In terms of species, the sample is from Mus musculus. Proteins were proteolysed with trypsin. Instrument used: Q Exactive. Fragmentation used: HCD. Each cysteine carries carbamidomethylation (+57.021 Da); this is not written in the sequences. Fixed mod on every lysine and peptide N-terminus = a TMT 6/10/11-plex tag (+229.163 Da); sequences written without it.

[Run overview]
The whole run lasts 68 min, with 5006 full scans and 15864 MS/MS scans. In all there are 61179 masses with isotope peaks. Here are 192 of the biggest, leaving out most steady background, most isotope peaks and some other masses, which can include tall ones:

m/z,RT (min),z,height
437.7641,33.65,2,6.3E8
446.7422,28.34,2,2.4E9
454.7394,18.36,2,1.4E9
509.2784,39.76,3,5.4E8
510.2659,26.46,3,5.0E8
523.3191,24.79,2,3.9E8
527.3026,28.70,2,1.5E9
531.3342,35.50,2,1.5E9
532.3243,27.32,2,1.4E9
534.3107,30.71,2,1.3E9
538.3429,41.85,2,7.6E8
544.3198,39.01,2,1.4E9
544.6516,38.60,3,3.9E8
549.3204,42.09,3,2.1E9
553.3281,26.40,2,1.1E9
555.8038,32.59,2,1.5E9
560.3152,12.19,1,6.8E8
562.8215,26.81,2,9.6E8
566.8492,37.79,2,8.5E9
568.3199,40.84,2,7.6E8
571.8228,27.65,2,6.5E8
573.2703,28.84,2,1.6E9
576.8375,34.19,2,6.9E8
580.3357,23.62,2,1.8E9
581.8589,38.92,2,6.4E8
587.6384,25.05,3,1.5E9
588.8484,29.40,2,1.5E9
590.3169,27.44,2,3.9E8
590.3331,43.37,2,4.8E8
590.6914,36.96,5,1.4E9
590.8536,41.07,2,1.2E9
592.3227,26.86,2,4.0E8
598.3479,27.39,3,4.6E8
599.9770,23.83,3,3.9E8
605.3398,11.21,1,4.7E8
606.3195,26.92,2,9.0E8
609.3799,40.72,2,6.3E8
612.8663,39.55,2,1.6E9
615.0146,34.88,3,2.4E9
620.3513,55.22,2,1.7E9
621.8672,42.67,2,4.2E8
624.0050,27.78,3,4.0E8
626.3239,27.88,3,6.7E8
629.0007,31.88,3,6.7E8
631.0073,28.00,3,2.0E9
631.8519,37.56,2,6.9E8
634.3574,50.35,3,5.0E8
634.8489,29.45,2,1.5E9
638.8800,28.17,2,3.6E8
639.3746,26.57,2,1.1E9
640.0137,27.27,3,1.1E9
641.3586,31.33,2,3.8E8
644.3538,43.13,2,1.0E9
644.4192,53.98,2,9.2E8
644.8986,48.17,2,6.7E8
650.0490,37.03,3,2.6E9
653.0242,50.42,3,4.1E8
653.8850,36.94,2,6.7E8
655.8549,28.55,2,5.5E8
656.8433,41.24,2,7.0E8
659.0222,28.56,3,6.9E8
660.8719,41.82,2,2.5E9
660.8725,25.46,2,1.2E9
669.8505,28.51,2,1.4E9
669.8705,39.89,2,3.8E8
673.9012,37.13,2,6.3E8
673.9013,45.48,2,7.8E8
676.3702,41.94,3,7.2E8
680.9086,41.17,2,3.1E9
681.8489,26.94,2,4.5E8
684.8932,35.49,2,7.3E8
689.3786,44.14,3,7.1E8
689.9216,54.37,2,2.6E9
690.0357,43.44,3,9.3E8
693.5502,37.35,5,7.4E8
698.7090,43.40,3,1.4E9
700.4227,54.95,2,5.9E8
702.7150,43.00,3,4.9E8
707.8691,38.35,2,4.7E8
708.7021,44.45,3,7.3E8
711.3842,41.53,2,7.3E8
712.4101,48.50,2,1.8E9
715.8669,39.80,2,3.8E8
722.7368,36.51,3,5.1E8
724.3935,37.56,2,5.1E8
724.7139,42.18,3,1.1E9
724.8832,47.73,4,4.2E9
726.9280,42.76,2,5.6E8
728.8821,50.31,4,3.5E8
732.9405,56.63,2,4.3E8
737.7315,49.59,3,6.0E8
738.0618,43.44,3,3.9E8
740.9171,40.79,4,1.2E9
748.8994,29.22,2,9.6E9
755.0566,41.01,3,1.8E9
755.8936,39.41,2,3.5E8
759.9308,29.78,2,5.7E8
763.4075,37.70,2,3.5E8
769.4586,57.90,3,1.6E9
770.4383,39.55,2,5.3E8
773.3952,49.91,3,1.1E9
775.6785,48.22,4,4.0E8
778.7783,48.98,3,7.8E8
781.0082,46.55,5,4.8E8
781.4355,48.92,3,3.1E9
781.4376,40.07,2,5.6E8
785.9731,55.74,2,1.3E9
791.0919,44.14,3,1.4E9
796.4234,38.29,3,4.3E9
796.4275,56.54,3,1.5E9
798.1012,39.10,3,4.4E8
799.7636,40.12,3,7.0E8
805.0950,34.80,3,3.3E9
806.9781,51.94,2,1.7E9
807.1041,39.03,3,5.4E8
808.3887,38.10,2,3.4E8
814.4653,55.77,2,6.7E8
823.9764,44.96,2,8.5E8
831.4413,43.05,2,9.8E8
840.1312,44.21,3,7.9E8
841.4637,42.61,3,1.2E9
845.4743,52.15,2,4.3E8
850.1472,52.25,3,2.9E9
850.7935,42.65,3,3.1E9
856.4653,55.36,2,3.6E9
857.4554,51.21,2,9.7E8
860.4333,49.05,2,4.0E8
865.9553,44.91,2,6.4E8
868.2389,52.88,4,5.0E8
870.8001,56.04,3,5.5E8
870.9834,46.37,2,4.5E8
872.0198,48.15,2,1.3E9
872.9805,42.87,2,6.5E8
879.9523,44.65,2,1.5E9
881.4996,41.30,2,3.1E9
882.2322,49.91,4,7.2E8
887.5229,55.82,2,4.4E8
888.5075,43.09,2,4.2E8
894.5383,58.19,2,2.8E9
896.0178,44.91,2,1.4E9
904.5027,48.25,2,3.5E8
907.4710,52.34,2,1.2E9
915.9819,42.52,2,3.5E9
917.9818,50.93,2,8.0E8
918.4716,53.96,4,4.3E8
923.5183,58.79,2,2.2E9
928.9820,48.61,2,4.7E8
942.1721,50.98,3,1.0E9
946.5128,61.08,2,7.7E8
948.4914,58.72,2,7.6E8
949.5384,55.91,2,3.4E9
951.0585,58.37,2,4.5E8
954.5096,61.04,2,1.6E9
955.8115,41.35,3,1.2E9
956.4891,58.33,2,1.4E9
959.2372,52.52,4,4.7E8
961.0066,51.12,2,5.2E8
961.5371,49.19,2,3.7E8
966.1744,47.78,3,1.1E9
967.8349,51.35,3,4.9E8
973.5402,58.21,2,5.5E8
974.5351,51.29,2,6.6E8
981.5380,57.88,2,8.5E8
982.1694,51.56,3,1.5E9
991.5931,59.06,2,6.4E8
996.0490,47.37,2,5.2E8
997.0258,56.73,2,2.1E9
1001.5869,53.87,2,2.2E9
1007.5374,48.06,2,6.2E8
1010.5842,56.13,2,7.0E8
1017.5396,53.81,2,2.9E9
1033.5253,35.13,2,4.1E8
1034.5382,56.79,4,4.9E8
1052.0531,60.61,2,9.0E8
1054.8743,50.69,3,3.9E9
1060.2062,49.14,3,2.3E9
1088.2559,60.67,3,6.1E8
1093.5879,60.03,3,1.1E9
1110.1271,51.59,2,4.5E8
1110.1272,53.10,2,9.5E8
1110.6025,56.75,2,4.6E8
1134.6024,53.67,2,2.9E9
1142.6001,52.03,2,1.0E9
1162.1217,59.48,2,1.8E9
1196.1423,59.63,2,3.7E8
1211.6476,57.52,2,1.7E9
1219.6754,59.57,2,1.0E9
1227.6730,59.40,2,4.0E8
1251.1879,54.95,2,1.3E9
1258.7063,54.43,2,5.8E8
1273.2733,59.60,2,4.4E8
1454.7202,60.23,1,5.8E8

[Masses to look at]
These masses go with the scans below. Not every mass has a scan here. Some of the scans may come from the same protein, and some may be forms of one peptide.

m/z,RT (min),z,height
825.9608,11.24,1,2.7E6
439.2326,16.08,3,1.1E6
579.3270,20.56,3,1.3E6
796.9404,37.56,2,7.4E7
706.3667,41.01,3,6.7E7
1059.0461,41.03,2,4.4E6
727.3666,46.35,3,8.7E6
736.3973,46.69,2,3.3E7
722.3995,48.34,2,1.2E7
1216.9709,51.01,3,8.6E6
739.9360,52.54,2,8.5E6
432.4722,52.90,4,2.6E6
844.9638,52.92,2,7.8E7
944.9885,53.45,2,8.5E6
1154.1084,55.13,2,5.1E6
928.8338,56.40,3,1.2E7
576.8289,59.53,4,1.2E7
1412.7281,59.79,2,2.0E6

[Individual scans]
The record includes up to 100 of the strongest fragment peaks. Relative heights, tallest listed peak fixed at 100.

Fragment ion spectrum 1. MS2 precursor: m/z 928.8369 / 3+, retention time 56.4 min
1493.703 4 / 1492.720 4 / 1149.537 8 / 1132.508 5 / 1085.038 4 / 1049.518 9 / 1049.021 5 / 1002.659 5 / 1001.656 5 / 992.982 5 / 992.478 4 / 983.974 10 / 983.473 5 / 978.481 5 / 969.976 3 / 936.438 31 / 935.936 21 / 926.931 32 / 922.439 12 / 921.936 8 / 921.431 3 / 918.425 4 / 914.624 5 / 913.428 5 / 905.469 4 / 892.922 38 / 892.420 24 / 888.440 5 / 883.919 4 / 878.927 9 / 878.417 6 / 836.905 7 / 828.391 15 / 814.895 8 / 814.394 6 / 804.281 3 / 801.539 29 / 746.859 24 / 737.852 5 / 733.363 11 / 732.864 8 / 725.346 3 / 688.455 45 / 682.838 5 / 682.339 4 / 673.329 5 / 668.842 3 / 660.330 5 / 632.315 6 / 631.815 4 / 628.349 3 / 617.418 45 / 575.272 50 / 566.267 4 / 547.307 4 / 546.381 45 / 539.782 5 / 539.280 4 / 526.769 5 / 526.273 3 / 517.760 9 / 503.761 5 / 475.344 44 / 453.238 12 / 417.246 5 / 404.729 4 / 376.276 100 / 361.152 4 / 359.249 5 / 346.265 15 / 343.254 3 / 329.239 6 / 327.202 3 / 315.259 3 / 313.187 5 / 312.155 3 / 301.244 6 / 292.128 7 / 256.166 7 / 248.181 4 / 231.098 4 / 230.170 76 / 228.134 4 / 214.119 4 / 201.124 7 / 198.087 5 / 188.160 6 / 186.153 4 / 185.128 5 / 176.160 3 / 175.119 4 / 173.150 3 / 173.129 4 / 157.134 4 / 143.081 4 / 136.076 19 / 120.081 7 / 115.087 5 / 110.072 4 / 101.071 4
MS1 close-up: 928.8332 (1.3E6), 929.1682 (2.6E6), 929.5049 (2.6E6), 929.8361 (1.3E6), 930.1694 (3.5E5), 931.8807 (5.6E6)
Peptide call: VW(diox)SRDEDITEYQSILAAAVK (very likely)
Matched peaks: y1 (376.276), y2 (475.344), y3 (546.381), y4 (617.418), y5 (688.455), y6 (801.539), y7 (914.624), y8 (1001.656), b1 (329.239), b2 (547.307), b5 (905.469), b5²⁺ (453.238), b6²⁺ (517.760), b7 (1149.537), b7²⁺ (575.272), b8²⁺ (631.815), b9²⁺ (682.339), b10 (1492.720), b10²⁺ (746.859), b11²⁺ (828.391), b12²⁺ (892.420), b13²⁺ (935.936), b14²⁺ (992.478), b15²⁺ (1049.021), y1-NH3 (359.249), b5-NH3 (888.440), b7-NH3 (1132.508), b7-H2O²⁺ (566.267), b9-H2O²⁺ (673.329), b10-H2O²⁺ (737.852), b13-H2O²⁺ (926.931), b14-H2O²⁺ (983.473), b14-NH3²⁺ (983.974), a1 (301.244), int. AA-CO (115.087), int. AA (143.081), int. LA-CO (157.134), int. SI-CO (173.129), int. LA (185.128), int. SI (201.124), int. AAA (214.119), int. TE (231.098), int. LAA (256.166), int. YQ (292.128), int. AAAV (313.187), int. LAAA (327.202), Q immonium (101.071), Y immonium (136.076), tag ion (230.170), b8²⁺ 13C (632.315), b9²⁺ 13C (682.838), b12²⁺ 13C (892.922), b13²⁺ 13C (936.438), b14²⁺ 13C (992.982), y8 13C (1002.659), b15²⁺ 13C (1049.518)

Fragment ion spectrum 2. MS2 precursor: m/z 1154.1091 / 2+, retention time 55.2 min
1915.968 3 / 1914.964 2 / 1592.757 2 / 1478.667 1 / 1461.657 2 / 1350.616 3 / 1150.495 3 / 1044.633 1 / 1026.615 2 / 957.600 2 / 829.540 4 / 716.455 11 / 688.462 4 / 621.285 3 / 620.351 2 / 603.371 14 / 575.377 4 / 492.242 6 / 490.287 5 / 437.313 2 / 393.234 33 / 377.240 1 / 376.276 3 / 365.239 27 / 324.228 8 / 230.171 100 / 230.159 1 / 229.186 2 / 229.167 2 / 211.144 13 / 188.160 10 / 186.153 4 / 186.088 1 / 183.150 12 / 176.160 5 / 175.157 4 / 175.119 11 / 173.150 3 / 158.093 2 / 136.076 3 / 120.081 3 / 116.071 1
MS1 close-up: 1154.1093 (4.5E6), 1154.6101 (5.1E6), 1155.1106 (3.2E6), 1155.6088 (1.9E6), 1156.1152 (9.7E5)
Peptide call: YPLLLQSIGQNTEESTER (near certain)
Matched peaks: y1 (175.119), y4 (492.242), y5 (621.285), y10 (1150.495), y12 (1350.616), y13 (1478.667), y17 (1914.964), b1 (393.234), b2 (490.287), b3 (603.371), b4 (716.455), b5 (829.540), b6 (957.600), b7 (1044.633), y1-NH3 (158.093), y13-NH3 (1461.657), b7-H2O (1026.615), a1 (365.239), a3 (575.377), a4 (688.462), int. PL-CO (183.150), int. GQ (186.088), int. PL (211.144), int. PLL (324.228), int. PLLL (437.313), Y immonium (136.076), tag ion (230.171), y17 13C (1915.968)

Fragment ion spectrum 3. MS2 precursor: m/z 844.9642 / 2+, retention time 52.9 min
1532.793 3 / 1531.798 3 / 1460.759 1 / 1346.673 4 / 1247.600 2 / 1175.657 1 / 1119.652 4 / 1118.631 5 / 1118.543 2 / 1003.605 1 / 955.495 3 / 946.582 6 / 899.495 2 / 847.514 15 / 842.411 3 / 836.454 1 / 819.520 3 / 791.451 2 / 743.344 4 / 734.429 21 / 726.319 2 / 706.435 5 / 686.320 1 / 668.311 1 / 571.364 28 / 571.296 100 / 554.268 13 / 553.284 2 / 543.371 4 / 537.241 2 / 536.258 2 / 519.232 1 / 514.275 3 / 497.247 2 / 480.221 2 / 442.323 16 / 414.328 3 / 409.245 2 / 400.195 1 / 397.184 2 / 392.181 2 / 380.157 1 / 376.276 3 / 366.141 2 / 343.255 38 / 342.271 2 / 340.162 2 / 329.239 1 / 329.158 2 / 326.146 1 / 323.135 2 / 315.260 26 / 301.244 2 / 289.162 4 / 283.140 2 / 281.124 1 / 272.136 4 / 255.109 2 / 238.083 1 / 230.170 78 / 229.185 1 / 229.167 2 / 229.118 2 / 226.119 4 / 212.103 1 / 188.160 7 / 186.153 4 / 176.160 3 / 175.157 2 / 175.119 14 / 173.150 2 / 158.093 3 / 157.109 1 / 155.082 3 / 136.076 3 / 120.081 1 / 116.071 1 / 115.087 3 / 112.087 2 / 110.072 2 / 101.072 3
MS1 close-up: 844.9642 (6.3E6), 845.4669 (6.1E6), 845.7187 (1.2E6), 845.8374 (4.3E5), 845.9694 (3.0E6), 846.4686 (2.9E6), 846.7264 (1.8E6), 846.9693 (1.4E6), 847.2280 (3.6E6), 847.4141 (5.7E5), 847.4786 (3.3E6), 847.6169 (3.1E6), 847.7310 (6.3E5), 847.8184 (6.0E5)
Peptide call: IVEYLVGDGPQNR (near certain)
Matched peaks: y1 (175.119), y2 (289.162), y4 (514.275), y5 (571.296), y6 (686.320), y7 (743.344), y8 (842.411), y9 (955.495), y11 (1247.600), y12 (1346.673), b1 (343.255), b2 (442.323), b3 (571.364), b4 (734.429), b5 (847.514), b6 (946.582), b7 (1003.605), b8 (1118.631), b9 (1175.657), y1-H2O (157.109), y1-NH3 (158.093), y2-NH3 (272.136), y3-NH3 (400.195), y4-NH3 (497.247), y5-NH3 (554.268), y6-H2O (668.311), y7-NH3 (726.319), a1 (315.260), a2 (414.328), a3 (543.371), a4 (706.435), a5 (819.520), prec-NH3²⁺ (836.454), int. GP (155.082), int. PQ (226.119), int. VE (229.118), int. GPQ (283.140), int. PQN (340.162), int. VEY (392.181), int. GPQN (397.184), Q immonium (101.072), R-NH3 immonium (112.087), Y immonium (136.076), tag ion (230.170)

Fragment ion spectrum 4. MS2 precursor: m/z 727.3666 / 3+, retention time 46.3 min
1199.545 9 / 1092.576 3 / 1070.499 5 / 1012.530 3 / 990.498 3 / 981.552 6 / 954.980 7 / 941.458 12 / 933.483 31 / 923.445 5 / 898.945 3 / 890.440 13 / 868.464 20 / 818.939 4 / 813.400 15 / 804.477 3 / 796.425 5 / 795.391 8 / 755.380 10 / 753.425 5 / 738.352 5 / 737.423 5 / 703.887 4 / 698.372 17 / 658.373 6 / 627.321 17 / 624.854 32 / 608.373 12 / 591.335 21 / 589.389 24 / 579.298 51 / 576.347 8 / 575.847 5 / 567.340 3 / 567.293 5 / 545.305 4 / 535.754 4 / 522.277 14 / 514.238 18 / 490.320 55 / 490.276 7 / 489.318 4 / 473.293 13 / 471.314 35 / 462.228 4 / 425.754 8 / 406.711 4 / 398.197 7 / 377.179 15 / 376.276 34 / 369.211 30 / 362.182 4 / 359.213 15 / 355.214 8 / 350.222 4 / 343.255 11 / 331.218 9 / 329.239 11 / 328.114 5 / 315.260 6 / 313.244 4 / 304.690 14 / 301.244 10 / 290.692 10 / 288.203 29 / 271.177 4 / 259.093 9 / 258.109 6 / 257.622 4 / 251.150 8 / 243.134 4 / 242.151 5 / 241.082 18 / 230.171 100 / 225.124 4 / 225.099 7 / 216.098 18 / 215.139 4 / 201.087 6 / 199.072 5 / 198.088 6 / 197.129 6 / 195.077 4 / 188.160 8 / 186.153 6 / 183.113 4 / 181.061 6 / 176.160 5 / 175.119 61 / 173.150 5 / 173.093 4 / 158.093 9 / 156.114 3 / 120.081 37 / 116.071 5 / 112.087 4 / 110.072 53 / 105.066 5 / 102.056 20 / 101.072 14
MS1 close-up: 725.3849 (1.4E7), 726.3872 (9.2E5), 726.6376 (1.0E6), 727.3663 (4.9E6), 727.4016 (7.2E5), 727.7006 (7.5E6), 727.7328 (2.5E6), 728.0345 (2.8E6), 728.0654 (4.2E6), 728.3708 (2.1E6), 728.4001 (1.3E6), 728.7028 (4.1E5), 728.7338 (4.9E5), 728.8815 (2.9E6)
Peptide call: EYGFSQEEILQLHSDR (near certain)
Matched peaks: y1 (175.119), y3 (377.179), y4 (514.238), y4²⁺ (257.622), y5 (627.321), y6 (755.380), y7 (868.464), y8 (981.552), b1 (359.213), b2 (522.277), b3 (579.298), b5 (813.400), b6 (941.458), b7 (1070.499), b8 (1199.545), y1-NH3 (158.093), y6-NH3 (738.352), y9-H2O (1092.576), b5-H2O (795.391), b6-H2O (923.445), a1 (331.218), Q immonium (101.072), E immonium (102.056), H immonium (110.072), R-NH3 immonium (112.087), F immonium (120.081), tag ion (230.171)

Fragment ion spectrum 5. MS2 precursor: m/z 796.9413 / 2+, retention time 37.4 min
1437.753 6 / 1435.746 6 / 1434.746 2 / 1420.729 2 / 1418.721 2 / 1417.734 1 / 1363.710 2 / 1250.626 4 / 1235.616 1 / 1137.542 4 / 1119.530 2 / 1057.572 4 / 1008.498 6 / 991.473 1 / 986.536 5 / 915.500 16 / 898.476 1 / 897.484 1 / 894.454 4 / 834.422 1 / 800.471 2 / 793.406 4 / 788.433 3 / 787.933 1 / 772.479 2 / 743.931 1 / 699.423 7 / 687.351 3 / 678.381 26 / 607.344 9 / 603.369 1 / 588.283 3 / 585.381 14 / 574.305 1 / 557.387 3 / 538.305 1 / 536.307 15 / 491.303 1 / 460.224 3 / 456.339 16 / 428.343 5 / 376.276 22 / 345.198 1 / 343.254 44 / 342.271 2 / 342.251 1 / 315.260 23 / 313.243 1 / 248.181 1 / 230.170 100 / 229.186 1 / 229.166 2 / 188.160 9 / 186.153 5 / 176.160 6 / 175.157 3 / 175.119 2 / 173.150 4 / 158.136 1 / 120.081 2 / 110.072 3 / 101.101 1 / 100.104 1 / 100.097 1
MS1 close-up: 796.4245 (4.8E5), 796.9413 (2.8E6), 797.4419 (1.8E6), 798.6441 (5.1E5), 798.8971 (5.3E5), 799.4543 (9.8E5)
Peptide call: LIENTDAACK (near certain)
Matched peaks: y1 (376.276), y2 (536.307), y3 (607.344), y4 (678.381), y5 (793.406), y6 (894.454), y7 (1008.498), y8 (1137.542), y9 (1250.626), b1 (343.254), b2 (456.339), b3 (585.381), b4 (699.423), b5 (800.471), b6 (915.500), b7 (986.536), b8 (1057.572), y7-NH3 (991.473), y8-H2O (1119.530), b6-H2O (897.484), b6-NH3 (898.476), a1 (315.260), a2 (428.343), a3 (557.387), a5 (772.479), prec-H2O²⁺ (787.933), prec-NH3²⁺ (788.433), tag ion (230.170)

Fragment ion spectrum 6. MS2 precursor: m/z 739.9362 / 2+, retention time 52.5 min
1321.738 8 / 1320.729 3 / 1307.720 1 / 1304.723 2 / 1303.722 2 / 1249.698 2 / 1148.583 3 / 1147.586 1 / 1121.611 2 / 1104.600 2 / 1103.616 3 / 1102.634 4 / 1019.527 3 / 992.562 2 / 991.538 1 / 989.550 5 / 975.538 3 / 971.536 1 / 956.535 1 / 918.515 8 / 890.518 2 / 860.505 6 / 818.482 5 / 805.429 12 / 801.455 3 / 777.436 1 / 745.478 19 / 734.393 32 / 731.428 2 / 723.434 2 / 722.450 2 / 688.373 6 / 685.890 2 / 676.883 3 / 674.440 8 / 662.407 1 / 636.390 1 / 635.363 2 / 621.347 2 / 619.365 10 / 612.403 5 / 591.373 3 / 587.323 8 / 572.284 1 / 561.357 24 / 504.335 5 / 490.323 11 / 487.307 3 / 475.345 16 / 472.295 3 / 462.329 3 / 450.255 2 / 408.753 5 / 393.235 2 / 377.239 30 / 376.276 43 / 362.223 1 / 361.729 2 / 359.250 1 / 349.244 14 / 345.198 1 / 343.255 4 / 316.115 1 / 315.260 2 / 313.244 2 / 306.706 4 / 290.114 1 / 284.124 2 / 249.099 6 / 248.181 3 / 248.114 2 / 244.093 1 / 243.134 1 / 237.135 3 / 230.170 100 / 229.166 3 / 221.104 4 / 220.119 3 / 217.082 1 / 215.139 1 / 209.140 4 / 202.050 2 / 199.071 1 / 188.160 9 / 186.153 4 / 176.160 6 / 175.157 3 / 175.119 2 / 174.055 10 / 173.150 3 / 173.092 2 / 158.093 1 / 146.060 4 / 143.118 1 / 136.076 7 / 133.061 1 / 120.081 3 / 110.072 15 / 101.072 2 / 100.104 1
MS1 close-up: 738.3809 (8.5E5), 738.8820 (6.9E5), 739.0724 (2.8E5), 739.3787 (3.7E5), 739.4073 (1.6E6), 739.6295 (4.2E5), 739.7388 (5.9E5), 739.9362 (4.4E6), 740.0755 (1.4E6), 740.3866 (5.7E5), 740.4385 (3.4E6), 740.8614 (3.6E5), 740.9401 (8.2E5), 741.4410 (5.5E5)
Peptide call: FLEDALGQK (near certain)
Matched peaks: y1 (376.276), y2 (504.335), y3 (561.357), y4 (674.440), y5 (745.478), y6 (860.505), y7 (989.550), y8 (1102.634), b1 (377.239), b2 (490.323), b3 (619.365), b4 (734.393), b5 (805.429), b6 (918.515), b7 (975.538), y1-NH3 (359.250), y2-NH3 (487.307), y7-H2O (971.536), a1 (349.244), a2 (462.329), a3 (591.373), a5 (777.436), a6 (890.518), prec-NH3²⁺ (731.428), int. LE-CO (215.139), int. LE (243.134), int. EDA (316.115), Q immonium (101.072), F immonium (120.081), tag ion (230.170)

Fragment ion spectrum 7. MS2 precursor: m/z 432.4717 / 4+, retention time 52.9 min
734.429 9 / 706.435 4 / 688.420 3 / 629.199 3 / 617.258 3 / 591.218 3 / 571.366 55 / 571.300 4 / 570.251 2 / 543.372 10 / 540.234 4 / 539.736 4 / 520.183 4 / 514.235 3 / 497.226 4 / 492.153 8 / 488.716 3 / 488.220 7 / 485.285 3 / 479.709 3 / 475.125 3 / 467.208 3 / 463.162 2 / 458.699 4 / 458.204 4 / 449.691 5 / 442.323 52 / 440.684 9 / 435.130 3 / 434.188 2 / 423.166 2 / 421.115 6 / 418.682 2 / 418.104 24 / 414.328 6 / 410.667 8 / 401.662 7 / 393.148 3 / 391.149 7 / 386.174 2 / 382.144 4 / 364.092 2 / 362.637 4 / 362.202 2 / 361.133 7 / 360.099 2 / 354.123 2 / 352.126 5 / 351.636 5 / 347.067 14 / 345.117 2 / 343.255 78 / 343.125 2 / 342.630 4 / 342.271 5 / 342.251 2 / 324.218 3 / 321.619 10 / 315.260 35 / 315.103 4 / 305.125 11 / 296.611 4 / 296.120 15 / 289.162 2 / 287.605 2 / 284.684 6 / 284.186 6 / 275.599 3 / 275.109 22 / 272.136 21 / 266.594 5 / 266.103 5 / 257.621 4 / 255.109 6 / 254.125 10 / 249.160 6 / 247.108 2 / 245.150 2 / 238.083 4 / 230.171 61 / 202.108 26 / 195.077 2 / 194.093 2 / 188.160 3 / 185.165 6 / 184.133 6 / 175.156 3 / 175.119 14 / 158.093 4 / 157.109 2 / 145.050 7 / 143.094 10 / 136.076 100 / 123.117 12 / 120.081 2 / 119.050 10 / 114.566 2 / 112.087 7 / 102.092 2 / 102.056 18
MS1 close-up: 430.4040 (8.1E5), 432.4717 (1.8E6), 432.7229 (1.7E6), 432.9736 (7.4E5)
Relative to scan 3, this peptide measures about 37.94 Da heavier. The peaks in common include that scan's b1, b2, b3, b4, y1, y2 and y5.
Peptide call: IVEYLVGDGPQNR, carrying a calcium ion in place of two protons (+37.947 Da) at an undetermined site (very likely)
Matched peaks: y1 (175.119), y2 (289.162), y5 (571.300), y6²⁺ (362.637), y7²⁺ (391.149), y8²⁺ (440.684), y9²⁺ (497.226), b1 (343.255), b2 (442.323), b3 (571.366), b4 (734.429), y1-H2O (157.109), y1-NH3 (158.093), y2-NH3 (272.136), y6-NH3²⁺ (354.123), y7-H2O²⁺ (382.144), y9-H2O²⁺ (488.220), y9-NH3²⁺ (488.716), a1 (315.260), a2 (414.328), a3 (543.372), a4 (706.435), E immonium (102.056), R-NH3 immonium (112.087), Y immonium (136.076), tag ion (230.171)

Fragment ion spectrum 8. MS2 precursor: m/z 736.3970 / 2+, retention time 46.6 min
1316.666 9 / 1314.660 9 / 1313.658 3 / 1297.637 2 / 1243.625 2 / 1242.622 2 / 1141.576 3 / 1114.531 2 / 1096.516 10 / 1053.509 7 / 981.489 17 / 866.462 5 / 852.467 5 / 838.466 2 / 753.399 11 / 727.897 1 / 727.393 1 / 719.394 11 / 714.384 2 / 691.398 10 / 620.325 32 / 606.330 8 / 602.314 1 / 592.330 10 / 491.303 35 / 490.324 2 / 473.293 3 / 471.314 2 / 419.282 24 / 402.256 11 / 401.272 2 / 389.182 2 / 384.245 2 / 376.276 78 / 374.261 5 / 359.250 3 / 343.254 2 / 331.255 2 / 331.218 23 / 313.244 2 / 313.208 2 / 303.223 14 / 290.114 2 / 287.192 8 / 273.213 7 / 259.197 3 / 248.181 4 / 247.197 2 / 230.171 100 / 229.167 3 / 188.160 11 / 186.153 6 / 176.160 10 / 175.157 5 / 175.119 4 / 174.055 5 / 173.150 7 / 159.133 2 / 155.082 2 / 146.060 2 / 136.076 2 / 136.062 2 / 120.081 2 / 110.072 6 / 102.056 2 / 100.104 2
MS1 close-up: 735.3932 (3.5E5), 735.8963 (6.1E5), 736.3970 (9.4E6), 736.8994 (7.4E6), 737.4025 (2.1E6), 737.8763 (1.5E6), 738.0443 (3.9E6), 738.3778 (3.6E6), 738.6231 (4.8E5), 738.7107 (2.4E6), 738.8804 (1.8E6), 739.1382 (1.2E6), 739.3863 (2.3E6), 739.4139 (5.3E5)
Peptide call: TAW(diox)VFDDK (very likely)
Matched peaks: y1 (376.276), y2 (491.303), y3 (606.330), y4 (753.399), y5 (852.467), y7 (1141.576), b1 (331.218), b2 (402.256), b3 (620.325), b4 (719.394), b5 (866.462), b6 (981.489), b7 (1096.516), y1-NH3 (359.250), y2-H2O (473.293), y6-NH3 (1053.509), b2-H2O (384.245), b3-H2O (602.314), a1 (303.223), a2 (374.261), a3 (592.330), a4 (691.398), a5 (838.466), prec-H2O²⁺ (727.393), int. AW(diox) (290.114), int. AW(diox)V (389.182), F immonium (120.081), tag ion (230.171), prec-H2O²⁺ 13C (727.897)

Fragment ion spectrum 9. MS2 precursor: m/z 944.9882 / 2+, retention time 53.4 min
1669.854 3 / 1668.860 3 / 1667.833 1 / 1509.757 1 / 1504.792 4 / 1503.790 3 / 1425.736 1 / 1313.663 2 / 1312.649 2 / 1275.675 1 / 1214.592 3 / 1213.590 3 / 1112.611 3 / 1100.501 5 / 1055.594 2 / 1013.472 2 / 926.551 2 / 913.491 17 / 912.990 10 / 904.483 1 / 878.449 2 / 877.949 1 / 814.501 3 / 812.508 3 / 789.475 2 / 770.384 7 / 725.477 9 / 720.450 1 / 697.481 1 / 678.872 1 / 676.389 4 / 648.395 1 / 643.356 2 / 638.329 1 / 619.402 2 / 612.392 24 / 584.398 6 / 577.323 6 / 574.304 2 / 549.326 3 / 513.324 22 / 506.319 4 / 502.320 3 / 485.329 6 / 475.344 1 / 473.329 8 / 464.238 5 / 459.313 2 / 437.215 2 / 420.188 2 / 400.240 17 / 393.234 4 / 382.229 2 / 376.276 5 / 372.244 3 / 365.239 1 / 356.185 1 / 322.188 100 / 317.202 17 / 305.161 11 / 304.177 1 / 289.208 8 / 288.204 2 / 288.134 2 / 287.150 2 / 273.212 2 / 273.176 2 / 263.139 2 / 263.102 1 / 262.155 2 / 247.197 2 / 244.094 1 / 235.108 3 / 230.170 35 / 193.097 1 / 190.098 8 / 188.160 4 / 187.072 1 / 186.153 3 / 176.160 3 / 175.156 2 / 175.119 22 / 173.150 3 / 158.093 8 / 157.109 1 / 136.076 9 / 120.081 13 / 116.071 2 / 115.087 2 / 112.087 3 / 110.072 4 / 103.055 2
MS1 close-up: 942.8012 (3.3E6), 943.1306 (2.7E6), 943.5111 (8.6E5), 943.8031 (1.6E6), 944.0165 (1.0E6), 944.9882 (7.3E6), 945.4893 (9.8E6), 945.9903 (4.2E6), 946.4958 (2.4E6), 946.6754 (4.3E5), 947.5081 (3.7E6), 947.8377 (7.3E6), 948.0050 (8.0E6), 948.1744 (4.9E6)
Peptide call: SM(ox)LVISGGEGYIDFR (near certain)
Matched peaks: y1 (175.119), y2 (322.188), y3 (437.215), y6 (770.384), y9 (1013.472), y10 (1100.501), y11 (1213.590), y12 (1312.649), y13 (1425.736), b1 (317.202), b2 (464.238), b3 (577.323), b4 (676.389), b5 (789.475), y1-H2O (157.109), y1-NH3 (158.093), y2-H2O (304.177), y2-NH3 (305.161), y3-NH3 (420.188), b2-CH4SO (400.240), b3-CH4SO (513.324), b4-CH4SO (612.392), b5-CH4SO (725.477), b6-CH4SO (812.508), b8-CH4SO (926.551), b9-CH4SO (1055.594), b10-CH4SO (1112.611), b11-CH4SO (1275.675), b13-CH4SO (1503.790), a1 (289.208), a3 (549.326), a4 (648.395), prec-CH4SO²⁺ (912.990), int. GE (187.072), int. DF-CO (235.108), int. GGE (244.094), int. DF (263.102), R-NH3 immonium (112.087), F immonium (120.081), Y immonium (136.076), tag ion (230.170), prec-CH4SO²⁺ 13C (913.491), y11 13C (1214.592), y12 13C (1313.663), b13-CH4SO 13C (1504.792)

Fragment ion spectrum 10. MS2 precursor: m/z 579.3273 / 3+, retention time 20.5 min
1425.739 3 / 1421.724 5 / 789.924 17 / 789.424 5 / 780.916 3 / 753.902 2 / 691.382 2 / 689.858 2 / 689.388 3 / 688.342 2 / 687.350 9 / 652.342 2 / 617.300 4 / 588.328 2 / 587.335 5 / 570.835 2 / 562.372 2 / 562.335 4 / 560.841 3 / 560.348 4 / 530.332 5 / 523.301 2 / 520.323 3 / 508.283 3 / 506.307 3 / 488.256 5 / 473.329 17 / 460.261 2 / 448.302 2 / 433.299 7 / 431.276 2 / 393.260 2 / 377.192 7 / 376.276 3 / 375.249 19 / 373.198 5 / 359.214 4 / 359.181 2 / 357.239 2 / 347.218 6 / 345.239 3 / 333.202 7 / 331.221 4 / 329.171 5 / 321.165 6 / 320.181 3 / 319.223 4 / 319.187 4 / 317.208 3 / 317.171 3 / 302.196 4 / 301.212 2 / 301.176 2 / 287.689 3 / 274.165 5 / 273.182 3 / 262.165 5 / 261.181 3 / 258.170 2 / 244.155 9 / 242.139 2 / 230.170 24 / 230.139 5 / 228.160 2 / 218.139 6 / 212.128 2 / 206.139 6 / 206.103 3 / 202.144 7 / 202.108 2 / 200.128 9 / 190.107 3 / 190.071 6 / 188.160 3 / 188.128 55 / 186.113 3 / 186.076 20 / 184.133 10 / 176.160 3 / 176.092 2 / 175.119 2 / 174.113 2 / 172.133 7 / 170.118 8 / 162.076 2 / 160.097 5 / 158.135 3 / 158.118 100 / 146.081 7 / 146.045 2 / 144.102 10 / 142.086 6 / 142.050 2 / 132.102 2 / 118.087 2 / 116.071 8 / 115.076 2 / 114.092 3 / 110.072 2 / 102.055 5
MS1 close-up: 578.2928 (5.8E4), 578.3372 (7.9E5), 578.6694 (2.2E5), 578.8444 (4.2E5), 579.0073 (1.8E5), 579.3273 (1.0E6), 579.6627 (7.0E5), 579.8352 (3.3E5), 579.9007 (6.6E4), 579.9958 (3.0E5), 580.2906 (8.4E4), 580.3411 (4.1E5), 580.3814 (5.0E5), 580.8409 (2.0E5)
Peptide call: EEEAKEEGK (very likely)
Matched peaks: y1 (376.276), y2 (433.299), y3 (562.335), y4 (691.382), y6²⁺ (560.348), y8²⁺ (689.388), b1 (359.214), b2 (488.256), b3 (617.300), b4 (688.342), b5²⁺ (523.301), b7²⁺ (652.342), a1 (331.221), a2 (460.261), E immonium (102.055), tag ion (230.170)

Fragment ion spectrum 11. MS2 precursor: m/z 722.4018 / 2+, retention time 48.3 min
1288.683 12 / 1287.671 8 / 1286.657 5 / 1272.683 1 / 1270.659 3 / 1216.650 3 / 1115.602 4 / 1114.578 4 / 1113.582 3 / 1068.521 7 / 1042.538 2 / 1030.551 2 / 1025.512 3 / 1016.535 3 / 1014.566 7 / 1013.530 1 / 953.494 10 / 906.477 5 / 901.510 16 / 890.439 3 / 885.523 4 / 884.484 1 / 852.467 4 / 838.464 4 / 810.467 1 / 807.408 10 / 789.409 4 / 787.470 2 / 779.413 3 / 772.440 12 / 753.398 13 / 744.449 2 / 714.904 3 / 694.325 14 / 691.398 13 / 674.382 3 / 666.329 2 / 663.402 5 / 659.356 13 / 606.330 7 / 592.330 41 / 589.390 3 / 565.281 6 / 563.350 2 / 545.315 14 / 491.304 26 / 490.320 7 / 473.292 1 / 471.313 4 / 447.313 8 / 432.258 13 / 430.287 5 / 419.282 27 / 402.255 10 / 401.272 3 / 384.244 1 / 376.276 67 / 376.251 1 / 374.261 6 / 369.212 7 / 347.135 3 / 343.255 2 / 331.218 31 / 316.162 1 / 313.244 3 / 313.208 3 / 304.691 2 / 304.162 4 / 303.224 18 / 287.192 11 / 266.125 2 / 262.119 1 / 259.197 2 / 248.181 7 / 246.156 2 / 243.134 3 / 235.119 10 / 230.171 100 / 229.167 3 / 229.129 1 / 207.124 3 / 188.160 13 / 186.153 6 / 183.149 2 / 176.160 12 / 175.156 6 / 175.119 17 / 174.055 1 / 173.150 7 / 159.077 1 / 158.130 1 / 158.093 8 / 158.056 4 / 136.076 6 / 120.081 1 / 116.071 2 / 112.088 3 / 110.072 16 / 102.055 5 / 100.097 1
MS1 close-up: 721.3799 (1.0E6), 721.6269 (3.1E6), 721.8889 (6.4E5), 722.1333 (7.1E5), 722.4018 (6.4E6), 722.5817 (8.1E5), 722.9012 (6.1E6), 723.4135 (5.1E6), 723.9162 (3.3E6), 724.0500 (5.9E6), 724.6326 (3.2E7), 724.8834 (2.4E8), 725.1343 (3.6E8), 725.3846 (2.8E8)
Compared with scan 8, this peptide measures about 27.99 Da lighter. The peaks in common include scan 8's b1, b2, y1, y2, y3, y4 and y5. Shifted by that mass: scan 8's b3 to 592.330, b4 to 691.398, b5 to 838.464, b6 to 953.494, b7 to 1068.521.
Peptide call: TAW(kyn)VFDDK (very likely)
Matched peaks: y1 (376.276), y2 (491.304), y3 (606.330), y4 (753.398), y5 (852.467), y6 (1042.538), y7 (1113.582), b1 (331.218), b2 (402.255), b3 (592.330), b4 (691.398), b5 (838.464), b6 (953.494), b7 (1068.521), y2-H2O (473.292), y6-NH3 (1025.512), b2-H2O (384.244), a1 (303.224), a2 (374.261), a4 (663.402), a5 (810.467), F immonium (120.081), tag ion (230.171), y7 13C (1114.578)

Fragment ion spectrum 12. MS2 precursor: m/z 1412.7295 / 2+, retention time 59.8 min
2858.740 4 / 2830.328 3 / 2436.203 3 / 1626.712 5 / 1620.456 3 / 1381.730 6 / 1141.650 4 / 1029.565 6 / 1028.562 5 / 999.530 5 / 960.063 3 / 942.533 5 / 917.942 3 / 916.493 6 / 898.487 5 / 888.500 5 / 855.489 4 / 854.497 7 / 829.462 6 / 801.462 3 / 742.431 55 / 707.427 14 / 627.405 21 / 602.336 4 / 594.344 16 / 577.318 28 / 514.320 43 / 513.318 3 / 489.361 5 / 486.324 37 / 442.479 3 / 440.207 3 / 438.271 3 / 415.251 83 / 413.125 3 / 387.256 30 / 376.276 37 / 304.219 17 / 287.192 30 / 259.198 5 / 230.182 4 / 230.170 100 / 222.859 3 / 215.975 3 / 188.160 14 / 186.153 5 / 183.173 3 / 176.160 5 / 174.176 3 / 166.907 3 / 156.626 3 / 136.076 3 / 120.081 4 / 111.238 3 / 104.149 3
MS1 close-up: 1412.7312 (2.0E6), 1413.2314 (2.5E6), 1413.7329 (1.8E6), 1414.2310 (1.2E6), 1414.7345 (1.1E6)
Peptide call: GQVIDSSM(ox)VEGTAYLSSFLW(diox)K (very likely)
Matched peaks: y1 (376.276), y2 (594.344), y3 (707.427), y4 (854.497), y6 (1028.562), y7 (1141.650), b1 (287.192), b2 (415.251), b3 (514.320), b4 (627.405), b5 (742.431), b6 (829.462), b7 (916.493), y2-NH3 (577.318), b7-H2O (898.487), b8-CH4SO (999.530), a1 (259.198), a2 (387.256), a3 (486.324), a6 (801.462), a7 (888.500), F immonium (120.081), Y immonium (136.076), tag ion (230.170)

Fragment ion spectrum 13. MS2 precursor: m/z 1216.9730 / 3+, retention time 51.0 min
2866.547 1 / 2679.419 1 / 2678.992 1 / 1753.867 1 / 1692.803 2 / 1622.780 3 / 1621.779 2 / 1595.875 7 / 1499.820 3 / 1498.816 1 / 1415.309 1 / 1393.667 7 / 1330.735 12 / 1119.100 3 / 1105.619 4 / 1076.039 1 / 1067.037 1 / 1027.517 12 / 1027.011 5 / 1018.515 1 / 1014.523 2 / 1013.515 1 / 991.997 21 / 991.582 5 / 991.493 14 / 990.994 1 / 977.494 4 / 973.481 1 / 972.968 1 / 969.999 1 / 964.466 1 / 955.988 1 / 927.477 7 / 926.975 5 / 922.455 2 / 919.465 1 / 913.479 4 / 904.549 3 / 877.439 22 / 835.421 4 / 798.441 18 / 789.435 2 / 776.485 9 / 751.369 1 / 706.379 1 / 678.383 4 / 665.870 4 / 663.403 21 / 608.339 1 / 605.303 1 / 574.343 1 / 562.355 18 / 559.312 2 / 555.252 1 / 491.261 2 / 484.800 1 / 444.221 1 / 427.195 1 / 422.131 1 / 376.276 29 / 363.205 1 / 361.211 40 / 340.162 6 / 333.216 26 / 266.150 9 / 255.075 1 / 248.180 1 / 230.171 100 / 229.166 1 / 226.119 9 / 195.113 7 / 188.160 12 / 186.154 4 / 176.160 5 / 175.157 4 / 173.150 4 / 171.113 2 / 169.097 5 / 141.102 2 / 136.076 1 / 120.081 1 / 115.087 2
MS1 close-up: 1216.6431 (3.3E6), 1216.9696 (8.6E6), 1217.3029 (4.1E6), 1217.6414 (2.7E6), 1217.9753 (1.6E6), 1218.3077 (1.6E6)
Peptide call: MPTFESEETKDVEAPPAPQNSQLTWK as its M+1 isotope (near certain)
Matched peaks: y1 (376.276), y2 (562.355), y3 (663.403), y4 (776.485), y5 (904.549), y6 (991.582), y7 (1105.619), y9 (1330.735), y9²⁺ (665.870), y11 (1498.816), y12 (1595.875), y12²⁺ (798.441), b1 (361.211), b3 (559.312), b4 (706.379), b5 (835.421), b6 (922.455), b11 (1753.867), b11²⁺ (877.439), b12²⁺ (926.975), b13²⁺ (991.493), b14²⁺ (1027.011), y8-H2O²⁺ (608.339), y12-H2O²⁺ (789.435), a1 (333.216), a4 (678.383), int. AP-CO (141.102), int. AP (169.097), int. PP (195.113), int. PQ (226.119), int. APP (266.150), int. PQN (340.162), int. PPAP (363.205), int. PQNS (427.195), int. PPAPQ (491.261), int. PQNSQ (555.252), int. TKD (574.343), int. PPAPQN (605.303), F immonium (120.081), tag ion (230.171), b12²⁺ 13C (927.477), b13²⁺ 13C (991.997), b14²⁺ 13C (1027.517), y11 13C (1499.820)

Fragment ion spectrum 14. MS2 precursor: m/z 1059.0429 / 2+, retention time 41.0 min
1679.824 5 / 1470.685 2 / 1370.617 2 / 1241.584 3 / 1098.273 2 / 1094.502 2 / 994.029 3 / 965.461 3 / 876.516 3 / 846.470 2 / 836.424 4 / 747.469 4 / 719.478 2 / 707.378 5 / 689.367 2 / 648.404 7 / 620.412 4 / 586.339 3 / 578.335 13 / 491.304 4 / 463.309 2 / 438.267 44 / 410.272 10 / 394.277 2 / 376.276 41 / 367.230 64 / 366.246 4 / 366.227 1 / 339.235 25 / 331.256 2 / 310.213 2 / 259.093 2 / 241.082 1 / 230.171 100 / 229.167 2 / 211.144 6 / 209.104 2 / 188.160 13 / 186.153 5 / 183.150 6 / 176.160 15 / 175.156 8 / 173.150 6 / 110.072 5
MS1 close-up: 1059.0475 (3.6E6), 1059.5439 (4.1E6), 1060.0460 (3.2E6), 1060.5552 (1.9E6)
Peptide call: HAPLVEFEEEESDK (near certain)
Matched peaks: y1 (376.276), y2 (491.304), y3 (578.335), y4 (707.378), y5 (836.424), y6 (965.461), y7 (1094.502), y8 (1241.584), y9 (1370.617), y12 (1679.824), b1 (367.230), b2 (438.267), b4 (648.404), b5 (747.469), b6 (876.516), y4-H2O (689.367), a1 (339.235), a2 (410.272), a4 (620.412), a5 (719.478), int. PL-CO (183.150), int. PL (211.144), int. EE-H2O (241.082), int. EE (259.093), int. PLV (310.213), H immonium (110.072), tag ion (230.171)

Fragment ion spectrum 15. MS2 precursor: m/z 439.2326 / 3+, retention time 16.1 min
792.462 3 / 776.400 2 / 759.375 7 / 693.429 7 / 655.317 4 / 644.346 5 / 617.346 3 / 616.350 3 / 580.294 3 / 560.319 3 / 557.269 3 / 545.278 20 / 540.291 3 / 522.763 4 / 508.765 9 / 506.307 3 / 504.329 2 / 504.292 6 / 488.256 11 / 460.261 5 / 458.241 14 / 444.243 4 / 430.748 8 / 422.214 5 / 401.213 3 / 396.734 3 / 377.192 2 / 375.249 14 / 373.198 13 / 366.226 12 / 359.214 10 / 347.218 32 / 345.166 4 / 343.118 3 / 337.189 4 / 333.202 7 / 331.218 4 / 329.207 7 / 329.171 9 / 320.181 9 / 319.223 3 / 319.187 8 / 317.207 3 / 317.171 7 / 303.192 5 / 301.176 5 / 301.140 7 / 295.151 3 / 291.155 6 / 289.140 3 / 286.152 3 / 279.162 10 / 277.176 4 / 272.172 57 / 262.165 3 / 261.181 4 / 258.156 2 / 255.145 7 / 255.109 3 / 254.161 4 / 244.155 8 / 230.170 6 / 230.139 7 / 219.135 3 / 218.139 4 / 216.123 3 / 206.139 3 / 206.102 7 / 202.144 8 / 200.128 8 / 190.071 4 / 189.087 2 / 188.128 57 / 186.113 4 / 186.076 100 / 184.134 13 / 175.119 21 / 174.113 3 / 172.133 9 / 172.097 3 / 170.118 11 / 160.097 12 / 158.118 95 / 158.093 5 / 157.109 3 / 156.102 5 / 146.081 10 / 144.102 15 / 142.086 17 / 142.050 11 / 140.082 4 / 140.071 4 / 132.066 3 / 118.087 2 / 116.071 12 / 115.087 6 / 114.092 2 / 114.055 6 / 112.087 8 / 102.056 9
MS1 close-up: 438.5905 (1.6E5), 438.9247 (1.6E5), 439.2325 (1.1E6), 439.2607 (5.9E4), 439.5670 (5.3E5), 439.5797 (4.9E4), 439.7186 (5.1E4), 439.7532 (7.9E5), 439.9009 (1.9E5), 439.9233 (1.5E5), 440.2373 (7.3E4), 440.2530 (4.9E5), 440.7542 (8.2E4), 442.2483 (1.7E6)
Peptide call: EEGVDREPR (near certain)
Matched peaks: y1 (175.119), y2 (272.172), y3 (401.213), y4²⁺ (279.162), b1 (359.214), b2 (488.256), b3 (545.278), b4 (644.346), b5 (759.375), b6²⁺ (458.241), b7²⁺ (522.763), y1-H2O (157.109), y1-NH3 (158.093), y2-H2O (254.161), y2-NH3 (255.145), y4-NH3 (540.291), y5-NH3 (655.317), a1 (331.218), a2 (460.261), a4 (616.350), E immonium (102.056), R-NH3 immonium (112.087), tag ion (230.170)

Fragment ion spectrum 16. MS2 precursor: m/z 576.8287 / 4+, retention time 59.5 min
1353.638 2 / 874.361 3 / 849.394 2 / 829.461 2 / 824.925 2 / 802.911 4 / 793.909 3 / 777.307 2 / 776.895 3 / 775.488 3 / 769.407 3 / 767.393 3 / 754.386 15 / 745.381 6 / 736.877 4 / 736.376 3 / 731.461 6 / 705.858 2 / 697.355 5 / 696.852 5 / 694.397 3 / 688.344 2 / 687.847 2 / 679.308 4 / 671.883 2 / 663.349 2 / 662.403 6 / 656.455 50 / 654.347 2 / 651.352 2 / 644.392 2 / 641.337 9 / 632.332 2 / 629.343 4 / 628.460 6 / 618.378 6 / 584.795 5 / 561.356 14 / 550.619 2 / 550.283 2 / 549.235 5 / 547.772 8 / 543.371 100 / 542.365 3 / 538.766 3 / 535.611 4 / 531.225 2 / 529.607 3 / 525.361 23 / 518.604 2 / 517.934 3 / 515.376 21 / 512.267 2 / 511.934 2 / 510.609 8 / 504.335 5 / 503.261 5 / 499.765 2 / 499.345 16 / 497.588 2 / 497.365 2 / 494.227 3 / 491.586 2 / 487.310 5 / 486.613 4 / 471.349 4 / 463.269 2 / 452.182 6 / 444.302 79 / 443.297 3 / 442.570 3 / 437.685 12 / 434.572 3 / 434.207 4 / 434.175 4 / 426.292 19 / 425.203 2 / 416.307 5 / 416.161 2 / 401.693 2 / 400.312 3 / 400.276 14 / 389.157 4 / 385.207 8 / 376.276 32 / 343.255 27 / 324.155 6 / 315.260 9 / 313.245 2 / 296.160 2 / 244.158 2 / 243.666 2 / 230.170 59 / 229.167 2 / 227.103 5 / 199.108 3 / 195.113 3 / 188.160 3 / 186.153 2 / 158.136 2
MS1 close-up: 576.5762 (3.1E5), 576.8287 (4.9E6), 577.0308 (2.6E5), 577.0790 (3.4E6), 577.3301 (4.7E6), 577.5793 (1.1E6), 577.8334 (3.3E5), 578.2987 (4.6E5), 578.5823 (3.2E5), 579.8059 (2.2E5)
Peptide call: LTVLPPELGNLDLTGQK + a calcium ion in place of two protons (+37.947 Da) (site open) (very likely)
Matched peaks: y1 (376.276), y2 (504.335), y3 (561.356), y4 (662.403), y5 (775.488), y10²⁺ (663.349), y13²⁺ (824.925), b1 (343.255), b2 (444.302), b3 (543.371), b4 (656.455), y2-NH3 (487.310), y2-NH3²⁺ (244.158), y4-H2O (644.392), y7-H2O²⁺ (512.267), y10-H2O²⁺ (654.347), y12-H2O²⁺ (767.393), b2-H2O (426.292), b3-H2O (525.361), a1 (315.260), a2 (416.307), a3 (515.376), a4 (628.460), int. PP (195.113), int. PE-CO (199.108), int. PE (227.103), int. PPE (324.155), tag ion (230.170)

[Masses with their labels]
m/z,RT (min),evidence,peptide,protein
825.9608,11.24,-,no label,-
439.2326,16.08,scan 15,EEGVDREPR,Uncharacterized protein C4orf54 homolog (E0CYV9)
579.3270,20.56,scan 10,EEEAKEEGK,Uncharacterized protein C4orf54 homolog (E0CYV9)
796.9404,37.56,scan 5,LIENTDAACK,Gstk1
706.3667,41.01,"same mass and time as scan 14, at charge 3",HAPLVEFEEEESDK,Mccc1
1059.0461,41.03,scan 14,HAPLVEFEEEESDK,Mccc1
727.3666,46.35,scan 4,EYGFSQEEILQLHSDR,Amacr
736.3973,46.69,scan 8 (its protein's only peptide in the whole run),TAW(diox)VFDDK,Eif2s1 (rests on one peptide)
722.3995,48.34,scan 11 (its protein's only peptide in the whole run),TAW(kyn)VFDDK,Eif2s1 (rests on one peptide)
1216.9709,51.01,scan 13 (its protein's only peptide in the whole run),MPTFESEETKDVEAPPAPQNSQLTWK as its M+1 isotope,Strn3 (rests on one peptide)
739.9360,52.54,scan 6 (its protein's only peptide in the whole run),FLEDALGQK,Ripor1 (rests on one peptide)
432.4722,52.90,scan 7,"IVEYLVGDGPQNR, carrying a calcium ion in place of two protons (+37.947 Da) at an undetermined site",Lnpk
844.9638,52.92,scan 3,IVEYLVGDGPQNR,Lnpk
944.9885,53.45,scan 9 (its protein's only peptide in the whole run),SM(ox)LVISGGEGYIDFR,Spag9 (rests on one peptide)
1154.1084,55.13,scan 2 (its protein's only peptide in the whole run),YPLLLQSIGQNTEESTER,Arhgef1 (rests on one peptide)
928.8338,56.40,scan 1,VW(diox)SRDEDITEYQSILAAAVK,Gstk1
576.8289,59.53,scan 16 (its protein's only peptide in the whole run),"LTVLPPELGNLDLTGQK plus a calcium ion in place of two protons (+37.947 Da), site not determined",Rsu1 (rests on one peptide)
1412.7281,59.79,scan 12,GQVIDSSM(ox)VEGTAYLSSFLW(diox)K,Amacr

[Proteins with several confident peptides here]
- Scans 1 and 5: 2 peptides of Glutathione S-transferase kappa 1 (Gstk1, Q9DCM2). These scans cover residues 125-144 and 168-177 of its 226 residues.
- Scans 4 and 12: 2 peptides of Alpha-methylacyl-CoA racemase (Amacr, O09174). These scans cover residues 176-196 and 355-370 of its 381 residues.
- Scans 10 and 15: 2 peptides of Uncharacterized protein C4orf54 homolog (E0CYV9). These scans cover residues 1155-1163 and 1229-1237 of its 1786 residues.